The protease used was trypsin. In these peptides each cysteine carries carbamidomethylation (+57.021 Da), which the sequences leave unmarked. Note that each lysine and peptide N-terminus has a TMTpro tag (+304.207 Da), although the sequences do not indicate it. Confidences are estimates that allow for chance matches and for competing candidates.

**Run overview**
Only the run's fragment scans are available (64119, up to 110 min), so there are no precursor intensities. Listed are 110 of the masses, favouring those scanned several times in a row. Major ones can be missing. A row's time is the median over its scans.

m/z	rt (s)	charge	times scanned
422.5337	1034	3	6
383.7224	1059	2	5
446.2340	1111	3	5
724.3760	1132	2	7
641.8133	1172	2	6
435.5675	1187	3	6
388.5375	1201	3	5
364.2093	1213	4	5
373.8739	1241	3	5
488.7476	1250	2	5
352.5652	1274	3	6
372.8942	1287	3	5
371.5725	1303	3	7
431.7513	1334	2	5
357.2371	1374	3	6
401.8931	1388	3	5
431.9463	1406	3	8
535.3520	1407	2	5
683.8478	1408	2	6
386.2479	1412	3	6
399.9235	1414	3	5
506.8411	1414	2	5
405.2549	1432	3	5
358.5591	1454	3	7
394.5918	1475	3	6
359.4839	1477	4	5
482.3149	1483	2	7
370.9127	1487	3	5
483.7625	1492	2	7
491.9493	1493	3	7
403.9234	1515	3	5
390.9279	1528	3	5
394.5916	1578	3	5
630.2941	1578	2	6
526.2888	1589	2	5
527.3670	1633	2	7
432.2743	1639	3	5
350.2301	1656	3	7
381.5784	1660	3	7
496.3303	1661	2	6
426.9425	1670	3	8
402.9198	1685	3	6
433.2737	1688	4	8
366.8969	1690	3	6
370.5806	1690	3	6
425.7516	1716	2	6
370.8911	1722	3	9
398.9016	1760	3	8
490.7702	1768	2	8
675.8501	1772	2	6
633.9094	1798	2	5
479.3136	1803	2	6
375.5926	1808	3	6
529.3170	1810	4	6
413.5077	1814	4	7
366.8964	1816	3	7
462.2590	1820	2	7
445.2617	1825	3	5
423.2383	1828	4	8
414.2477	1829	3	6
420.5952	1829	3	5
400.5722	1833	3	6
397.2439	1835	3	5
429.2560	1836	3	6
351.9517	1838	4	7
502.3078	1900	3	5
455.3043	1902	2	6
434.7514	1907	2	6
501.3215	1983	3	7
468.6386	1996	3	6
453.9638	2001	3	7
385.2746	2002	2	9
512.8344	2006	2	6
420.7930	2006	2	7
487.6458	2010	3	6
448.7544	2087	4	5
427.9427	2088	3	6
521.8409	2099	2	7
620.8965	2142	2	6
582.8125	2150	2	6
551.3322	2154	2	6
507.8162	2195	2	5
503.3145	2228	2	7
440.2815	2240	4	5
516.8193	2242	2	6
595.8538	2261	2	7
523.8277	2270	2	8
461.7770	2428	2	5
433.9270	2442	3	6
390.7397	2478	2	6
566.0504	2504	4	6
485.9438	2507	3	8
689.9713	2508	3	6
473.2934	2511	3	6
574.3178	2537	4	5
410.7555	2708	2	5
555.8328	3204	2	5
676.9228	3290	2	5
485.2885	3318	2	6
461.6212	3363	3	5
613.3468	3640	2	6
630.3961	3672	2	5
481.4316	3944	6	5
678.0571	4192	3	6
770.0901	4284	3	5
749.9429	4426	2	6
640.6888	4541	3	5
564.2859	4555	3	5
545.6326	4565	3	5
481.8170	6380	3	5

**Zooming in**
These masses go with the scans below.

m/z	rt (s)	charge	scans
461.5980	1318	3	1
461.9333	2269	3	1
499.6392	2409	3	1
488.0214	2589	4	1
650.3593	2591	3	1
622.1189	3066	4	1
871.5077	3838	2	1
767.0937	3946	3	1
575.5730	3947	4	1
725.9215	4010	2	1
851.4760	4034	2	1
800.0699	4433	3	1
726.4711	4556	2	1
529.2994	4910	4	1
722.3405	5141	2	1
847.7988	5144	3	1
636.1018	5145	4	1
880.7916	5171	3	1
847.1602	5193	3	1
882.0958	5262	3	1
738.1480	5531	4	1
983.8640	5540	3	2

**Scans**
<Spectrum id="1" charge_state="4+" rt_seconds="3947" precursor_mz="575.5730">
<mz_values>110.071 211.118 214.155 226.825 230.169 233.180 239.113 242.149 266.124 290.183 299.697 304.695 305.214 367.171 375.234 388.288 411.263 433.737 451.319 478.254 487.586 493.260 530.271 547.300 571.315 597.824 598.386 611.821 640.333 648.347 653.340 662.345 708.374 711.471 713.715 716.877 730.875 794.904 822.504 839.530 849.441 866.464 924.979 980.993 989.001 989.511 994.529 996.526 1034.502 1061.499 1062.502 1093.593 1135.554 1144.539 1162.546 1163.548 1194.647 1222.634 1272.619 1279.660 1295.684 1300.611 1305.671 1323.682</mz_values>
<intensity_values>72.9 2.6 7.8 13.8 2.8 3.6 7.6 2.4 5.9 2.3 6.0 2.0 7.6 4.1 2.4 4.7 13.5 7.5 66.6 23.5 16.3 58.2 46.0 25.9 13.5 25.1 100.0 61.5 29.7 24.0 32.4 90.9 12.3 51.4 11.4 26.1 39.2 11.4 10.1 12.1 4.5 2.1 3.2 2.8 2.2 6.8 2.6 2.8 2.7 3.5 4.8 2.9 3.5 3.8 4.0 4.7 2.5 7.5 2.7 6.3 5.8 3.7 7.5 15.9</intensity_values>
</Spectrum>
Match: FREELNETHQLFK
P(correct): 99%
Fragment annotation: H immonium at 110.071 | TH-28 internal at 211.118 | QL-28 internal at 214.155 | TH internal at 239.113 | QL internal at 242.149 | HQ internal at 266.124 | y2^2 at 299.697 | b2^2 at 304.695 | whole tag at 305.214 | THQ internal at 367.171 | b4^2 at 433.737 | y1 at 451.319 | b9^3 at 487.586 | b10^3 at 530.271 | b6^2 at 547.300 | prec-17^4 at 571.315 | y2 at 598.386 | b7^2 at 611.821 | b8-18^2 at 653.340 | b8^2 at 662.345 | y3 at 711.471 | b9^2 at 730.875 | b10^2 at 794.904 | y4-17 at 822.504 | y4 at 839.530 | b4-17 at 849.441 | b4 at 866.464 | b12^2 at 924.979 | b6 at 1093.593 | a7 at 1194.647 | b7 at 1222.634 | a8 at 1295.684 | b8-18 at 1305.671 | b8 at 1323.682

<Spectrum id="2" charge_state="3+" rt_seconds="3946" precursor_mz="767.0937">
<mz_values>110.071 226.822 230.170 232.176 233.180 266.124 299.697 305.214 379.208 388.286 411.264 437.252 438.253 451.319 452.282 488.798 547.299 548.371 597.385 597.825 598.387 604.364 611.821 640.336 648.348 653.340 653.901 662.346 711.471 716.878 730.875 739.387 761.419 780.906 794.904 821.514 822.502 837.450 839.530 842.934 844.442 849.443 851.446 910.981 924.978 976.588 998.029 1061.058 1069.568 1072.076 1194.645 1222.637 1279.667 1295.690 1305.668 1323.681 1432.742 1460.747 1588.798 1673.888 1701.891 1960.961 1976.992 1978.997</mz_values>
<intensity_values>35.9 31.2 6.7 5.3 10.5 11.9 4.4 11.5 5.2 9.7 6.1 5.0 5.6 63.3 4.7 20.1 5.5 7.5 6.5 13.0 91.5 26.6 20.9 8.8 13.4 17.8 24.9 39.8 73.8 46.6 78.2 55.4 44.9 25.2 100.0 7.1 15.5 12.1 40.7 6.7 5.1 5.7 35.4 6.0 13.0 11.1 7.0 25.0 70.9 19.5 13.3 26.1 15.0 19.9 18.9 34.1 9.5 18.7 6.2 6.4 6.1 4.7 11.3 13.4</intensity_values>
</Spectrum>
Same neutral mass as scan 1, at another charge and at about the same time. Recurring here: scan 1's b9^2, b10^2, b12^2, y1, y2, y2^2, y3 and y4.
Match: FREELNETHQLFK
P(correct): 99%
Fragment annotation: H immonium at 110.071 | HQ internal at 266.124 | y2^2 at 299.697 | whole tag at 305.214 | HQL internal at 379.208 | y1 at 451.319 | b1 at 452.282 | y5^2 at 488.798 | b6^2 at 547.299 | y2 at 598.387 | b7^2 at 611.821 | b8-18^2 at 653.340 | b8^2 at 662.346 | y3 at 711.471 | b9^2 at 730.875 | prec-17^3 at 761.419 | b10^2 at 794.904 | y4-18 at 821.514 | y4-17 at 822.502 | y11-18^2 at 837.450 | y4 at 839.530 | b11-17^2 at 842.934 | b4-17 at 849.443 | b11^2 at 851.446 | b12^2 at 924.978 | y5 at 976.588 | a7 at 1194.645 | b7 at 1222.637 | a8 at 1295.690 | b8-18 at 1305.668 | b8 at 1323.681 | a9 at 1432.742 | b9 at 1460.747 | b10 at 1588.798 | y11-18 at 1673.888 | b11 at 1701.891

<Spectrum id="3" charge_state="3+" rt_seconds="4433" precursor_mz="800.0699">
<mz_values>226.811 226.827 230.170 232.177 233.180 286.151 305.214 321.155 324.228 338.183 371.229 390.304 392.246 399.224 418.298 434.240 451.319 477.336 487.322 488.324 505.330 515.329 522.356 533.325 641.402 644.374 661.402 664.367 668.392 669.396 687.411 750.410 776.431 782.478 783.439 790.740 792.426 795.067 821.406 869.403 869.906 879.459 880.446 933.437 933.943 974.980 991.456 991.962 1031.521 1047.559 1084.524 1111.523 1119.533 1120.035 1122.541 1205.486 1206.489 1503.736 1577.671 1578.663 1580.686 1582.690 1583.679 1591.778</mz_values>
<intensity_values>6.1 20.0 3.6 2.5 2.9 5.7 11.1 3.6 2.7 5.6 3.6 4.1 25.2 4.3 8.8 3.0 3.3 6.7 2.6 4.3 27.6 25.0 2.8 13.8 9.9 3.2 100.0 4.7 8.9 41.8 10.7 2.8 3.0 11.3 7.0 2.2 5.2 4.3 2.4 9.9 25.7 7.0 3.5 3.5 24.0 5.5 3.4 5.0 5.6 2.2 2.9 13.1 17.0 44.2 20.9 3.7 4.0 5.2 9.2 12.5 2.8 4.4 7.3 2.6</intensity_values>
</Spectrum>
Match: IDMQSPNMNMRDPLLYR
P(correct): 99%
Fragment annotation: whole tag at 305.214 | y2-17 at 321.155 | PLL internal at 324.228 | y2 at 338.183 | a1 at 390.304 | b1 at 418.298 | y3-17 at 434.240 | a2 at 505.330 | b2 at 533.325 | y5-17 at 644.374 | y5 at 661.402 | b3 at 664.367 | y6 at 776.431 | b4 at 792.426 | b12^2 at 869.403 | b5 at 879.459 | y15^2 at 933.437

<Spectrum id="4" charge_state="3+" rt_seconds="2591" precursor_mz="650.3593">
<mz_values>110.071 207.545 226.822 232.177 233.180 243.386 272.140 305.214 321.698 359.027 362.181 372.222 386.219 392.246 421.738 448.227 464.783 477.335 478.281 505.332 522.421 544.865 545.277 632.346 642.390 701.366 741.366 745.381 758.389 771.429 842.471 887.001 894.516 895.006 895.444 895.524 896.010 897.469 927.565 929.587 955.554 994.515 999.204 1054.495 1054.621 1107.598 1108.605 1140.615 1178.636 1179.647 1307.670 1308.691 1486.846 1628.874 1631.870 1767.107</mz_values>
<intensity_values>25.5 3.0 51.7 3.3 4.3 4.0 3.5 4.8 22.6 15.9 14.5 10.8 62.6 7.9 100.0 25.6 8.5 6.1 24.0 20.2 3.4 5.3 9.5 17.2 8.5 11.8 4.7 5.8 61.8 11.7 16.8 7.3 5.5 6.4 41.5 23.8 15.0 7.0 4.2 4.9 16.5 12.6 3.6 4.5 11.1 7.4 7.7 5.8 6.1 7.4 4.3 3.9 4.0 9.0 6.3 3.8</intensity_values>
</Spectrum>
Match: SLHEALVHGGVANNAR
P(correct): 99%
Fragment annotation: H immonium at 110.071 | whole tag at 305.214 | b3^2 at 321.698 | b4^2 at 386.219 | b1 at 392.246 | b5^2 at 421.738 | y9^2 at 448.227 | a2 at 477.335 | b6^2 at 478.281 | b2 at 505.332 | y5 at 545.277 | b3 at 642.390 | y7 at 701.366 | y8-17 at 741.366 | y8 at 758.389 | b4 at 771.429 | b5 at 842.471 | y9 at 895.444 | b6 at 955.554 | y10 at 994.515 | b7 at 1054.621 | y11 at 1107.598 | y11 isotope at 1108.605 | y12 at 1178.636 | y12 isotope at 1179.647 | y13 at 1307.670

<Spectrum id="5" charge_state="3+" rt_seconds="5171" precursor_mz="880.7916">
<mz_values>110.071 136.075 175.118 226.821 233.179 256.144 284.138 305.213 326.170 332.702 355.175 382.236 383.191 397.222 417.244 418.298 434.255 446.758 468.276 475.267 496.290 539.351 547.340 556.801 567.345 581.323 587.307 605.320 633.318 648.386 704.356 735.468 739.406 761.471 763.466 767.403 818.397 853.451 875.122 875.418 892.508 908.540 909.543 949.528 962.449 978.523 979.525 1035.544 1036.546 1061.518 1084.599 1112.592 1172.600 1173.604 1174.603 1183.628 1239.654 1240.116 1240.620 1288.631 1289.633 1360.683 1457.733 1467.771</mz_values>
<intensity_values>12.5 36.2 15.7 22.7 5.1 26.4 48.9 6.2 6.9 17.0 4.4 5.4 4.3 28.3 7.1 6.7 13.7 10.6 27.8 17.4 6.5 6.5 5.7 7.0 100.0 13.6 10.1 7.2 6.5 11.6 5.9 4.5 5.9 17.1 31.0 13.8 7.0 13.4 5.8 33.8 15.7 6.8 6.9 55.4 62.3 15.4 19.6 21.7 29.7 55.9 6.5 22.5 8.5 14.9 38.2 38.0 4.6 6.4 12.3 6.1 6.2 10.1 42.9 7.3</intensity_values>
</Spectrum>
Match: YVPVEGYAPWLVSGNASELER
P(correct): 99%
Fragment annotation: Y immonium at 136.075 | y1 at 175.118 | PW-28 internal at 256.144 | PW internal at 284.138 | whole tag at 305.213 | PVE internal at 326.170 | APW internal at 355.175 | PVEG internal at 383.191 | PWL internal at 397.222 | y3 at 417.244 | b1 at 468.276 | PWLV internal at 496.290 | a2 at 539.351 | b2 at 567.345 | y5 at 633.318 | y6 at 704.356 | a4 at 735.468 | b4 at 763.466 | y7 at 818.397 | prec-17^3 at 875.122 | y8 at 875.418 | b5 at 892.508 | b6 at 949.528 | y9 at 962.449 | y10 at 1061.518 | a7 at 1084.599 | b7 at 1112.592 | y11 at 1174.603 | b8 at 1183.628 | y12 at 1360.683 | y13 at 1457.733
Likely co-fragmented peptide: IETLFTNDLDHGPYISETLR [z=3] - b2 at 547.340 | y5 at 605.320 | b3 at 648.386 | b4 at 761.471 | b5 at 908.540 | y8 at 978.523 | y9 at 1035.544 | y10 at 1172.600

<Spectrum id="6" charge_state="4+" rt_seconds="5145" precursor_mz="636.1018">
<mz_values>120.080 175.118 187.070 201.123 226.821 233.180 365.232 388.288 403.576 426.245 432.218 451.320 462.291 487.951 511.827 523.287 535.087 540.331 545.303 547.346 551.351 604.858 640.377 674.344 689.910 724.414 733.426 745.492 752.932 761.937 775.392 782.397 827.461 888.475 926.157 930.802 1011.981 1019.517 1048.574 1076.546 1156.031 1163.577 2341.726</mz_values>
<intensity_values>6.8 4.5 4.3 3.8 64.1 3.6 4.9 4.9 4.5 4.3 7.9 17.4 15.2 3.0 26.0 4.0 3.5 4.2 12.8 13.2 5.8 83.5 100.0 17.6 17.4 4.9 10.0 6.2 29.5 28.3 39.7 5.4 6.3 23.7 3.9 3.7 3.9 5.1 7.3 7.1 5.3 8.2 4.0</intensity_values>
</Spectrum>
Match: KGEVADAVSGMLTELQER
P(correct): 99%
Fragment annotation: y1 at 175.118 | GE internal at 187.070 | y3 at 432.218 | b3^2 at 462.291 | b4^2 at 511.827 | y4 at 545.303 | b5^2 at 547.346 | b6^2 at 604.858 | b7^2 at 640.377 | y5 at 674.344 | b8^2 at 689.910 | b9-18^2 at 724.414 | b9^2 at 733.426 | b10-18^2 at 752.932 | b10^2 at 761.937 | y6 at 775.392 | b11^2 at 827.461 | y7 at 888.475 | y8 at 1019.517 | y9 at 1076.546 | y10 at 1163.577

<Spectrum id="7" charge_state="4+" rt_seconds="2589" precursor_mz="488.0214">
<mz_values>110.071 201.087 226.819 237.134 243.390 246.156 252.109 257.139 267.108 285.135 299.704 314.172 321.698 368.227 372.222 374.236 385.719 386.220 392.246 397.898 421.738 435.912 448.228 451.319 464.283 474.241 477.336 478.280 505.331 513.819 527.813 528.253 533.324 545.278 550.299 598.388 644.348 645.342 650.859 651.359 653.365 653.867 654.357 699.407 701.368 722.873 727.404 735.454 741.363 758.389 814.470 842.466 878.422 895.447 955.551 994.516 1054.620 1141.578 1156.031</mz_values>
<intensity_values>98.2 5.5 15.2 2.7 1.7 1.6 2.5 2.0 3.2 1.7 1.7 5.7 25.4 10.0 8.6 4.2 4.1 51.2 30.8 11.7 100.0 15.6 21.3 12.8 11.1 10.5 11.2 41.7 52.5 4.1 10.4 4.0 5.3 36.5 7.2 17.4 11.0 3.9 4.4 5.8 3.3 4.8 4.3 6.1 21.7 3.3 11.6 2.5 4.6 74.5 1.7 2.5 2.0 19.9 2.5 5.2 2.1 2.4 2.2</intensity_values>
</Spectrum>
Same neutral mass as scan 4, at another charge and at about the same time. Recurring here: that scan's b6^2, b7, y5, y7, y8, y9, y9^2 and y10.
Match: SLHEALVHGGVANNAR
P(correct): 99%
Fragment annotation: H immonium at 110.071 | EA internal at 201.087 | VH internal at 237.134 | y2 at 246.156 | HGG internal at 252.109 | HE internal at 267.108 | EAL internal at 314.172 | b3^2 at 321.698 | b4^2 at 386.220 | b1 at 392.246 | b8^3 at 397.898 | b5^2 at 421.738 | b10^3 at 435.912 | y9^2 at 448.228 | y4 at 474.241 | a2 at 477.336 | b6^2 at 478.280 | b2 at 505.331 | b7^2 at 527.813 | y5-17 at 528.253 | y5 at 545.278 | y6 at 644.348 | y13-18^2 at 645.342 | b10^2 at 653.365 | b10^2 isotope at 653.867 | y7 at 701.368 | y14^2 at 722.873 | y8-17 at 741.363 | y8 at 758.389 | a5 at 814.470 | b5 at 842.466 | y9-17 at 878.422 | y9 at 895.447 | b6 at 955.551 | y10 at 994.516 | b7 at 1054.620

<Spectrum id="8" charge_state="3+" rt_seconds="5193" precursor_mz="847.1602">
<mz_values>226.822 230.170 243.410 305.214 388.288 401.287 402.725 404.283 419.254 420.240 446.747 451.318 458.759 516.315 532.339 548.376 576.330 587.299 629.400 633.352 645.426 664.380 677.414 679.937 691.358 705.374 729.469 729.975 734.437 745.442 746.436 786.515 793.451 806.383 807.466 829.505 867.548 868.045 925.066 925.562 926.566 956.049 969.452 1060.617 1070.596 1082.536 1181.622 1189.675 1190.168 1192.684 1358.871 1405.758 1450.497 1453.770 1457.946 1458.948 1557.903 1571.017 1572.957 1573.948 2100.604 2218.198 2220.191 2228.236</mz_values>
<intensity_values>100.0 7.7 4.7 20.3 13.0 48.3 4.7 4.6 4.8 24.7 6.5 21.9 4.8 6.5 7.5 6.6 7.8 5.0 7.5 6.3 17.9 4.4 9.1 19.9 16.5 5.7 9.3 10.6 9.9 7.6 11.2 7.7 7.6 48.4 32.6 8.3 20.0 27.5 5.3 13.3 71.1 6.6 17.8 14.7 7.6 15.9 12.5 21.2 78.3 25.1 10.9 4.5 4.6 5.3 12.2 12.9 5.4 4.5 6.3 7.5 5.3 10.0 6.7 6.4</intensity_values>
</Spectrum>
Match: DGVDDYIVKPVTLDLLR
P(correct): 99%
Fragment annotation: whole tag at 305.214 | y3 at 401.287 | b1 at 420.240 | y4 at 516.315 | b3 at 576.330 | y5 at 629.400 | y9^2 at 679.937 | b4 at 691.358 | y10^2 at 729.469 | y10^2 isotope at 729.975 | b5 at 806.383 | b9^2 at 807.466 | y7 at 829.505 | y12^2 at 867.548 | y12^2 isotope at 868.045 | y13^2 at 925.066 | y8 at 926.566 | b12^2 at 956.049 | b6 at 969.452 | y16^2 at 1060.617 | b7 at 1082.536 | b8 at 1181.622 | y9 at 1358.871 | y10 at 1457.946 | y10 isotope at 1458.948 | y11 at 1571.017

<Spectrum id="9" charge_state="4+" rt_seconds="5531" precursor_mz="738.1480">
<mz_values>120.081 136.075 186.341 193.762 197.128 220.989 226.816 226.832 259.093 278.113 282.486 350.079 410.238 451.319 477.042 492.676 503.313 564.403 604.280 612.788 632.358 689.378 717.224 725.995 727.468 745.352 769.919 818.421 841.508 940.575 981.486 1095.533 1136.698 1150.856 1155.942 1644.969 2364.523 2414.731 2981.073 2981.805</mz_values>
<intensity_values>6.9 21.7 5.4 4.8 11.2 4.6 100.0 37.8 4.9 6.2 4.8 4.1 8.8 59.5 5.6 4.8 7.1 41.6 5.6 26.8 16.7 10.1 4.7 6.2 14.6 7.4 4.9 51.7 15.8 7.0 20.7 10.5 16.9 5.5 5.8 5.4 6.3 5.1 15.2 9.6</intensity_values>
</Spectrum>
Match: PTEGEYNEEFSLLPVVNYLK
P(correct): 99%
Fragment annotation: F immonium at 120.081 | Y immonium at 136.075 | PV internal at 197.128 | EE internal at 259.093 | YN internal at 278.113 | PVVN internal at 410.238 | y1 at 451.319 | b2 at 503.313 | y2 at 564.403 | b3 at 632.358 | b4 at 689.378 | y3 at 727.468 | b5 at 818.421 | y4 at 841.508 | y5 at 940.575 | b6 at 981.486 | b7 at 1095.533 | y7 at 1136.698

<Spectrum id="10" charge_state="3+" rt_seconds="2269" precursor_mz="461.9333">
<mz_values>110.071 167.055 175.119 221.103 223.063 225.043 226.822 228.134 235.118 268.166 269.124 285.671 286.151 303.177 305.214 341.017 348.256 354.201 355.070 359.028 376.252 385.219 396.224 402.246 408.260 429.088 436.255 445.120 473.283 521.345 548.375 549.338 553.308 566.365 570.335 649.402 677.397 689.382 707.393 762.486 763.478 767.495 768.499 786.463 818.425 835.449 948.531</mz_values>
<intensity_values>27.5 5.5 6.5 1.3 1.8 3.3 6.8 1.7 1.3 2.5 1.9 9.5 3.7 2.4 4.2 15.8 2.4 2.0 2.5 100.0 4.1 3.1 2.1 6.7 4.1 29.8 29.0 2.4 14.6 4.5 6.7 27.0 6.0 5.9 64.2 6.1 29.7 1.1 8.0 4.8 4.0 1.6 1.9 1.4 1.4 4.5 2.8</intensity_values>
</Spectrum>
Match: MIQHPAVQR
P(correct): 99%
Fragment annotation: H immonium at 110.071 | y1 at 175.119 | VQ internal at 228.134 | HP internal at 235.118 | PAV internal at 268.166 | y5^2 at 285.671 | y2-17 at 286.151 | y2 at 303.177 | whole tag at 305.214 | y6^2 at 354.201 | y3-17 at 385.219 | PAVQ internal at 396.224 | y3 at 402.246 | a1 at 408.260 | b1 at 436.255 | y4 at 473.283 | a2 at 521.345 | b2 at 549.338 | y5-17 at 553.308 | y5 at 570.335 | a3 at 649.402 | b3 at 677.397 | y6 at 707.393 | y7-17 at 818.425 | y7 at 835.449 | y8 at 948.531

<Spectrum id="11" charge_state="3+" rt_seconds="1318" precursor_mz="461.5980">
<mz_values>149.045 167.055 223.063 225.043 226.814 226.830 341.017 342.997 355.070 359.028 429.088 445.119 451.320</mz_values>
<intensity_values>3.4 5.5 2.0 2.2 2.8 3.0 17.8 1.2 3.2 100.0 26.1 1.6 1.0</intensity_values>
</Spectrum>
Match: unknown

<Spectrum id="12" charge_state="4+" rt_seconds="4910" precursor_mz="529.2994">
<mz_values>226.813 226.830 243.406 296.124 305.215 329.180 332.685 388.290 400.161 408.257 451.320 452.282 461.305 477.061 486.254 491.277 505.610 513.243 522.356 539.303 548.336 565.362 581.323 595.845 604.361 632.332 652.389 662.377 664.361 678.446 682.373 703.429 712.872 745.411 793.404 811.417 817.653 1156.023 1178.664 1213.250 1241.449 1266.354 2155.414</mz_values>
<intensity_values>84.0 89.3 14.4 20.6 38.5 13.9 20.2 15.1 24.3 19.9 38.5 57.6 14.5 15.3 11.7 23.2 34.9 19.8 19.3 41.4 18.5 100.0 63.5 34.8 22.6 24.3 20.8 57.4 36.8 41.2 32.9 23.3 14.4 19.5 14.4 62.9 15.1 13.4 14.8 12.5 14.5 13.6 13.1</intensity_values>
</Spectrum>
Match: FETEIIFDHINK
P(correct): 99%
Fragment annotation: whole tag at 305.215 | FDH internal at 400.161 | y4^2 at 408.257 | y1 at 451.320 | b1 at 452.282 | IFDH internal at 513.243 | y6^2 at 539.303 | y2-17 at 548.336 | y2 at 565.362 | b2 at 581.323 | y7^2 at 595.845 | y8^2 at 652.389 | b3-18 at 664.361 | y3 at 678.446 | b3 at 682.373 | b4-18 at 793.404 | b4 at 811.417

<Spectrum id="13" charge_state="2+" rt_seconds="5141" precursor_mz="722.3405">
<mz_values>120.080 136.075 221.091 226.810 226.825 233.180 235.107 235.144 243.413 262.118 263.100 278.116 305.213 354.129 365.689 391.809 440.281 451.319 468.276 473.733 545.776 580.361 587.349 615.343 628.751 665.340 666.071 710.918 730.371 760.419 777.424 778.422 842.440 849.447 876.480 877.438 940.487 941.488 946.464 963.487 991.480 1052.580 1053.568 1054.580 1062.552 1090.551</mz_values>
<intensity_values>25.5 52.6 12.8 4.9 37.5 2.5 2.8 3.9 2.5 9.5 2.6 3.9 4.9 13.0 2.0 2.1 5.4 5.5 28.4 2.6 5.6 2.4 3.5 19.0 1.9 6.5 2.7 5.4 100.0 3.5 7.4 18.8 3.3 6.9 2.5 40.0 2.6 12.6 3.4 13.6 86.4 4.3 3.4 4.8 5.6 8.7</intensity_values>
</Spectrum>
Match: YFDFNVYGD
P(correct): 98%
Fragment annotation: F immonium at 120.080 | Y immonium at 136.075 | YG internal at 221.091 | FD-28 internal at 235.107 | FN internal at 262.118 | FD internal at 263.100 | whole tag at 305.213 | y3 at 354.129 | a1 at 440.281 | b1 at 468.276 | a2 at 587.349 | b2 at 615.343 | b3 at 730.371 | a4 at 849.447 | b4 at 877.438 | a5 at 963.487 | b5 at 991.480 | a6 at 1062.552 | b6 at 1090.551

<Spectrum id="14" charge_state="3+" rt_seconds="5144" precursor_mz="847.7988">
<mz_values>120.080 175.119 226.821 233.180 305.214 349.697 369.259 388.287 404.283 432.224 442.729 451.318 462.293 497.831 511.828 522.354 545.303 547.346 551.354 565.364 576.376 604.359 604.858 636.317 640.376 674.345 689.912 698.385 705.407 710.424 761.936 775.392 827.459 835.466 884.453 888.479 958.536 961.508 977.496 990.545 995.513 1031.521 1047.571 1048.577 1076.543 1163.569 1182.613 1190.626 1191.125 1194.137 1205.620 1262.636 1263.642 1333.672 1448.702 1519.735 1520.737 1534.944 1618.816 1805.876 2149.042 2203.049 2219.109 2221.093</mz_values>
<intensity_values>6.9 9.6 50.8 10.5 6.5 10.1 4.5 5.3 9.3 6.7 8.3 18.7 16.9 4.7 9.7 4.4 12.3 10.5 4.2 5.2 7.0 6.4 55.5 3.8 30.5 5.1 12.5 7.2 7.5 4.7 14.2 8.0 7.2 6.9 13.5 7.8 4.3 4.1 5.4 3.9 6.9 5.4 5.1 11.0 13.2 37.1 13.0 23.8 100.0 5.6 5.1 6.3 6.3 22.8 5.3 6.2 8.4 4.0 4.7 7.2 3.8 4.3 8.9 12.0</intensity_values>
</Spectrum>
Same neutral mass as scan 6, in a different charge state and at about the same time. The peaks in common include that scan's y1, y3, y4, y5, y6, y7, y9 and y10.
Match: KGEVADAVSGMLTELQER
P(correct): 99%
Fragment annotation: y1 at 175.119 | whole tag at 305.214 | b1^2 at 369.259 | y3 at 432.224 | b3^2 at 462.293 | b4^2 at 511.828 | y4 at 545.303 | b5^2 at 547.346 | b6^2 at 604.858 | b7^2 at 640.376 | y5 at 674.345 | b8^2 at 689.912 | b10^2 at 761.936 | y6 at 775.392 | b11^2 at 827.459 | y7 at 888.479 | y9 at 1076.543 | y10 at 1163.569 | y11 at 1262.636 | y11 isotope at 1263.642 | y12 at 1333.672 | y13 at 1448.702 | y14 at 1519.735 | y14 isotope at 1520.737 | y15 at 1618.816

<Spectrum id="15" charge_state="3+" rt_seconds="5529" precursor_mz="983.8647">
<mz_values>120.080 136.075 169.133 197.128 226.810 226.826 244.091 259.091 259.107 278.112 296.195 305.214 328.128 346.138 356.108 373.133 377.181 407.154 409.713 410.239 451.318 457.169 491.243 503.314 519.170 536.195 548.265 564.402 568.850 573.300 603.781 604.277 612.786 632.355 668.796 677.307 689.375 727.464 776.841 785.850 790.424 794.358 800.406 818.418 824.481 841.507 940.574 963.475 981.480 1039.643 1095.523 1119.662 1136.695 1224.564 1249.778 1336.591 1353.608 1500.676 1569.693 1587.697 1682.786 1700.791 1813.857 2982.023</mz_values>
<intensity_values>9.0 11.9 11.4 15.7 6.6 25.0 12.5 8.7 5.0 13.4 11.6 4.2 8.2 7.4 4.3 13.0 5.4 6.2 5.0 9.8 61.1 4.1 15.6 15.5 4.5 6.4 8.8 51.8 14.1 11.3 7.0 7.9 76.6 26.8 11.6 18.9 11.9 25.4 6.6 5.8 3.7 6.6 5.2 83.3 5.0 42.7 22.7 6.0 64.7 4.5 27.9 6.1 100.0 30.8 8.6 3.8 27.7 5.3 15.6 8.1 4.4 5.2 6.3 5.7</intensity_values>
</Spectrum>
Same neutral mass as scan 9, in a different charge state and at about the same time. Recurring here: that scan's b6, b7, y1, y2, y3, y4, y5 and y7.
Match: PTEGEYNEEFSLLPVVNYLK
P(correct): 99%
Fragment annotation: F immonium at 120.080 | Y immonium at 136.075 | PV-28 internal at 169.133 | PV internal at 197.128 | NE internal at 244.091 | EE internal at 259.091 | YN internal at 278.112 | PVV internal at 296.195 | whole tag at 305.214 | NEE internal at 373.133 | VNY internal at 377.181 | EYN internal at 407.154 | PVVN internal at 410.239 | y1 at 451.318 | b2 at 503.314 | EYNE internal at 536.195 | y2 at 564.402 | y7^2 at 568.850 | PVVNY internal at 573.300 | b3 at 632.355 | b4 at 689.375 | y3 at 727.464 | a5 at 790.424 | b5-18 at 800.406 | b5 at 818.418 | y4-17 at 824.481 | y4 at 841.507 | y5 at 940.574 | b6-18 at 963.475 | b6 at 981.480 | y6 at 1039.643 | b7 at 1095.523 | y7-17 at 1119.662 | y7 at 1136.695 | b8 at 1224.564 | y8 at 1249.778 | b9-17 at 1336.591 | b9 at 1353.608 | b10 at 1500.676 | b11-18 at 1569.693 | b11 at 1587.697 | b12-18 at 1682.786 | b12 at 1700.791

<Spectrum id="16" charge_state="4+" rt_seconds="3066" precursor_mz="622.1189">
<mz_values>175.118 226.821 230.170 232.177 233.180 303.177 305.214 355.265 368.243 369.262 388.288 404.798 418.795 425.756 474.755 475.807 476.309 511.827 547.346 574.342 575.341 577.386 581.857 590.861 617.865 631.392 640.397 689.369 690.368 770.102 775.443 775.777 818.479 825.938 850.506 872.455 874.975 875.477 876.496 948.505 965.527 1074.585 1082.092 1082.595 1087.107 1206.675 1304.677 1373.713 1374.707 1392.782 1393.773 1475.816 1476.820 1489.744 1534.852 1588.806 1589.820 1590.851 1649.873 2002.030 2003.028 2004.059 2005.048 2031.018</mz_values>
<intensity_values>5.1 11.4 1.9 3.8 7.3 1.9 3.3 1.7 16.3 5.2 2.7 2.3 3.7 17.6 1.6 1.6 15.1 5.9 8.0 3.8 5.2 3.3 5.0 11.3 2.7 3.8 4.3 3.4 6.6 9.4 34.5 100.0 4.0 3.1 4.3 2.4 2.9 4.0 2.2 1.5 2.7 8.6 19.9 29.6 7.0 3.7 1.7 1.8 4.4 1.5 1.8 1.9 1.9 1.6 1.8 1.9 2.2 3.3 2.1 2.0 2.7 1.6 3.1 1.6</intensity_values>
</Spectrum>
Match: KVDAASVQLDDKQR
P(correct): 99%
Fragment annotation: y1 at 175.118 | y2 at 303.177 | whole tag at 305.214 | y3^2 at 368.243 | b1^2 at 369.262 | b2^2 at 418.795 | y4^2 at 425.756 | y5-17^2 at 474.755 | b3^2 at 476.309 | b4^2 at 511.827 | b5^2 at 547.346 | b6-18^2 at 581.857 | b6^2 at 590.861 | prec-17^4 at 617.865 | b7-18^2 at 631.392 | b7^2 at 640.397 | b10^2 at 818.479 | y4 at 850.506 | y13^2 at 874.975 | y13^2 isotope at 875.477 | y5-17 at 948.505 | y5 at 965.527 | y7 at 1206.675 | y9 at 1392.782 | y11 at 1534.852 | y12 at 1649.873

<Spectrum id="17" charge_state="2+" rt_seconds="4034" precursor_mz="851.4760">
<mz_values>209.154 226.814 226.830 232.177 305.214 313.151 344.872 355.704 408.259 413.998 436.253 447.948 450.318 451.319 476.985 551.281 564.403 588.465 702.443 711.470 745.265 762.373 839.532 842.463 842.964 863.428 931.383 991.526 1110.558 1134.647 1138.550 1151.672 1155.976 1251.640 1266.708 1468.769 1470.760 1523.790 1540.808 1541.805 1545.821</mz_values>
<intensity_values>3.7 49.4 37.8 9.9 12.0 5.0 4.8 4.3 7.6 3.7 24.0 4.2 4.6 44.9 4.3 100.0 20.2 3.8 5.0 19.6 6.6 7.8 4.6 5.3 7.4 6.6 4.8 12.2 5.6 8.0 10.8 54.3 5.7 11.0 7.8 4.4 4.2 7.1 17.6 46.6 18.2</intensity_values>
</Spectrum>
Match: MDPNTQFLK
P(correct): 99%
Fragment annotation: whole tag at 305.214 | PNT internal at 313.151 | a1 at 408.259 | b1 at 436.253 | y1 at 451.319 | b2 at 551.281 | y2 at 564.403 | y3 at 711.470 | b4 at 762.373 | y4 at 839.532 | prec-18^2 at 842.463 | prec-17^2 at 842.964 | b5 at 863.428 | a7 at 1110.558 | y7-17 at 1134.647 | b7 at 1138.550 | y7 at 1151.672 | b8 at 1251.640 | y8 at 1266.708

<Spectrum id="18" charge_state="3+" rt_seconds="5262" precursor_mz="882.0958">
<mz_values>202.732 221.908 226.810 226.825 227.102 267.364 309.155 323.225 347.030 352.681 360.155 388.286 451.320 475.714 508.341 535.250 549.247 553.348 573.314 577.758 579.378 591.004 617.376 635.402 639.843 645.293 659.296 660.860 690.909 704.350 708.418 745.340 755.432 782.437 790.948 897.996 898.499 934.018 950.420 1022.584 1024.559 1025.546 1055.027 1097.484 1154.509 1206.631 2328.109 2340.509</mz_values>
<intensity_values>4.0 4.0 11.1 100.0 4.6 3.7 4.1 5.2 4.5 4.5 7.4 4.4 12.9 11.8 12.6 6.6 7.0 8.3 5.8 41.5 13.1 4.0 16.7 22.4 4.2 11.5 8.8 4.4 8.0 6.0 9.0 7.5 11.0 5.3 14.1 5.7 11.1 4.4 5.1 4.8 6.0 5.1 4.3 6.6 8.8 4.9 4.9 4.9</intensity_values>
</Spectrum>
Match: HMMMDFGYLEETFEAGK
P(correct): 99%
Fragment annotation: b3^2 at 352.681 | y1 at 451.320 | b5^2 at 475.714 | y2 at 508.341 | b6^2 at 549.247 | b2 at 573.314 | b7^2 at 577.758 | y3 at 579.378 | b8^2 at 659.296 | b3 at 704.350 | y4 at 708.418 | b5 at 950.420 | b6 at 1097.484 | b7 at 1154.509

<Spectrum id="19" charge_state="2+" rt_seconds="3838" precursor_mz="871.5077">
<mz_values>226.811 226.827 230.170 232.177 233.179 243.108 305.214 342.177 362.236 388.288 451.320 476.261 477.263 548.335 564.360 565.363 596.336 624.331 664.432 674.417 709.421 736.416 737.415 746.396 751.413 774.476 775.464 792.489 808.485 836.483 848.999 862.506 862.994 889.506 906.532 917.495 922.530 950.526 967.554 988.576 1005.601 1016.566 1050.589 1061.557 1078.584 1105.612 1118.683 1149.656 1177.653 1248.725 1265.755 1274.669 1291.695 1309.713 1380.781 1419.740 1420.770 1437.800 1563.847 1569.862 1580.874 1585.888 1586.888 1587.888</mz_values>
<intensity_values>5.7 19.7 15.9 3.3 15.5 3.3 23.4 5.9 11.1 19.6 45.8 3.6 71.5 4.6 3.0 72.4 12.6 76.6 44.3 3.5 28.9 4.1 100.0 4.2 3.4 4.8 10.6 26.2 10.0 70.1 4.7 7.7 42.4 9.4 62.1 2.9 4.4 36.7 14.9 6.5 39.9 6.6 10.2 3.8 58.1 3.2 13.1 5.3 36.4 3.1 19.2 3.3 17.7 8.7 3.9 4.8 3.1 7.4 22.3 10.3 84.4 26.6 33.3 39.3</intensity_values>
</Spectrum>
Match: GDFIVNQVNK
P(correct): 99%
Fragment annotation: NQ internal at 243.108 | whole tag at 305.214 | VNQ internal at 342.177 | b1 at 362.236 | y1 at 451.320 | b2 at 477.263 | y2-17 at 548.335 | y2 at 565.363 | a3 at 596.336 | b3 at 624.331 | y3 at 664.432 | a4 at 709.421 | b4 at 737.415 | y4-18 at 774.476 | y4-17 at 775.464 | y4 at 792.489 | a5 at 808.485 | b5 at 836.483 | prec-18^2 at 862.506 | prec-17^2 at 862.994 | y5-17 at 889.506 | y5 at 906.532 | a6 at 922.530 | b6 at 950.526 | y6-17 at 988.576 | y6 at 1005.601 | a7 at 1050.589 | b7-17 at 1061.557 | b7 at 1078.584 | y7 at 1118.683 | a8 at 1149.656 | b8 at 1177.653 | y8-17 at 1248.725 | y8 at 1265.755 | b9-17 at 1274.669 | b9 at 1291.695 | y9 at 1380.781

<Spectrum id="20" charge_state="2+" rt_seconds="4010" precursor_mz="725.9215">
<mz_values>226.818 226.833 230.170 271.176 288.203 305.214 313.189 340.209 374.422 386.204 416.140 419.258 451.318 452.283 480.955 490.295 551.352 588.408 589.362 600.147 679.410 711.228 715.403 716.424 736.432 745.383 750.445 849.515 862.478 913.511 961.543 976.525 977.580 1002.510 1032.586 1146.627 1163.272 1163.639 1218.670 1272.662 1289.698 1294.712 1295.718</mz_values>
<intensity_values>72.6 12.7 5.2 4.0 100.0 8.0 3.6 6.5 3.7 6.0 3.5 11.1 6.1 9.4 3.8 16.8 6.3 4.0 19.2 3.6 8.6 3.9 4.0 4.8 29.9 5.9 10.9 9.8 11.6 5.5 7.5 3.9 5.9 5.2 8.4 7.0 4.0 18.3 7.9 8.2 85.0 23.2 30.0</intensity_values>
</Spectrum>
Match: NAVFIQADLR
P(correct): 99%
Fragment annotation: y2-17 at 271.176 | y2 at 288.203 | whole tag at 305.214 | IQA internal at 313.189 | y3-17 at 386.204 | b1 at 419.258 | b2 at 490.295 | b3 at 589.362 | y6 at 715.403 | b4 at 736.432 | b5 at 849.515 | y7 at 862.478 | y8 at 961.543 | b6 at 977.580 | y9 at 1032.586 | b8 at 1163.639

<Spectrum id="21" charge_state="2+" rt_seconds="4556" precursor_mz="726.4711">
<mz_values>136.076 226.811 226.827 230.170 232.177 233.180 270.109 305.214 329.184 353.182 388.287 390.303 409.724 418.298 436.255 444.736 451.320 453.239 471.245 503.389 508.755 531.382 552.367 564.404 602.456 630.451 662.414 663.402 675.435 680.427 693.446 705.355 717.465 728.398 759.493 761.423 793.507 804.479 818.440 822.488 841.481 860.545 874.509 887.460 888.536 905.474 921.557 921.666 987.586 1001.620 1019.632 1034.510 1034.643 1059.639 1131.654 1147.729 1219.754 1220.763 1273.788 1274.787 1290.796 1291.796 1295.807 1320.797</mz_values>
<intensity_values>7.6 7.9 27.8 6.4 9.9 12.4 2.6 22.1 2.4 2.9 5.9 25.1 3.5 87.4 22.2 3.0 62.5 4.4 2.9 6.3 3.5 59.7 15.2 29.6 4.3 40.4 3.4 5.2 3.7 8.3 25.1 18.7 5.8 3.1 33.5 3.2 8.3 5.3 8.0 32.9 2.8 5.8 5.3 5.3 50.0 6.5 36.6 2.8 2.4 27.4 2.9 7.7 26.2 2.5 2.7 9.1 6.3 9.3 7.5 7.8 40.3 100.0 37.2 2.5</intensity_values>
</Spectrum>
Match: LIVEEIK
P(correct): 99%
Fragment annotation: whole tag at 305.214 | a1 at 390.303 | b1 at 418.298 | y1 at 451.320 | IVEE internal at 471.245 | a2 at 503.389 | b2 at 531.382 | y2 at 564.404 | a3 at 602.456 | b3 at 630.451 | y3-18 at 675.435 | y3 at 693.446 | prec-18^2 at 717.465 | b4 at 759.493 | y4-18 at 804.479 | y4 at 822.488 | a5 at 860.545 | b5 at 888.536 | y5 at 921.557 | b6 at 1001.620 | y6 at 1034.643
Likely co-fragmented peptide: MPGDLSEYSVIQTK [z=3] - y2 at 552.367 | y3 at 680.427 | b4 at 705.355 | y4 at 793.507 | b5 at 818.440 | b6 at 905.474 | b7 at 1034.510

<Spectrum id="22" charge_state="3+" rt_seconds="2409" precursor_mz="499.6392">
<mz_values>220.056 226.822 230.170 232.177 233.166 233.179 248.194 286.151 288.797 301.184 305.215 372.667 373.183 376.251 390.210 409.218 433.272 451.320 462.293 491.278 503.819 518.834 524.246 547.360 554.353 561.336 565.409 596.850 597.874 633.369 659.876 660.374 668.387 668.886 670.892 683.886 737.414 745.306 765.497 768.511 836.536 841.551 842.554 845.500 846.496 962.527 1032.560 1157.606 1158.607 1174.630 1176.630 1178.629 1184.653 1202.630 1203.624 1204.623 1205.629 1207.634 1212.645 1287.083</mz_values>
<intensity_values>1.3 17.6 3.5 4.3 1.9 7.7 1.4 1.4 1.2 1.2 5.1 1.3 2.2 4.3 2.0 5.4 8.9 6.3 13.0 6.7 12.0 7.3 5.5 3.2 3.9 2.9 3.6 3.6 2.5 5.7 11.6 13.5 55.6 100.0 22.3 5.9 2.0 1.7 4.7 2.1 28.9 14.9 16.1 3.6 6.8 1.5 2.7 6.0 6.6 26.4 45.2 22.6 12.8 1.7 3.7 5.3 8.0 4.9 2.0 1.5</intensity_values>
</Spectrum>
Match: ADKLASGAR
P(correct): 90%
Fragment annotation: y3-17 at 286.151 | whole tag at 305.215 | y4-17 at 373.183 | b1 at 376.251 | y4 at 390.210 | b3^2 at 462.293 | b2 at 491.278 | y7^2 at 503.819 | b4^2 at 518.834 | b5^2 at 554.353 | y8^2 at 561.336 | b6^2 at 597.874

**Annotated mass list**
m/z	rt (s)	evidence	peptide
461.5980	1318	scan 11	no label
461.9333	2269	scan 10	MIQHPAVQR
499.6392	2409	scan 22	ADKLASGAR
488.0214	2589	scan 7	SLHEALVHGGVANNAR
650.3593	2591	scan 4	SLHEALVHGGVANNAR
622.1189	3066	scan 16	KVDAASVQLDDKQR
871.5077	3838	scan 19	GDFIVNQVNK
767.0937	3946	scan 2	FREELNETHQLFK
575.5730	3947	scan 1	FREELNETHQLFK
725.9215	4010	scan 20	NAVFIQADLR
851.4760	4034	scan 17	MDPNTQFLK
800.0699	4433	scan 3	IDMQSPNMNMRDPLLYR
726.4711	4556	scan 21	LIVEEIK
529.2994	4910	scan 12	FETEIIFDHINK
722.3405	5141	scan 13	YFDFNVYGD
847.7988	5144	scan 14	KGEVADAVSGMLTELQER
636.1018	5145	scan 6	KGEVADAVSGMLTELQER
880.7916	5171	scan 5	YVPVEGYAPWLVSGNASELER
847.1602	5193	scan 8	DGVDDYIVKPVTLDLLR
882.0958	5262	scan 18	HMMMDFGYLEETFEAGK
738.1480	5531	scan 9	PTEGEYNEEFSLLPVVNYLK
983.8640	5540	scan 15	PTEGEYNEEFSLLPVVNYLK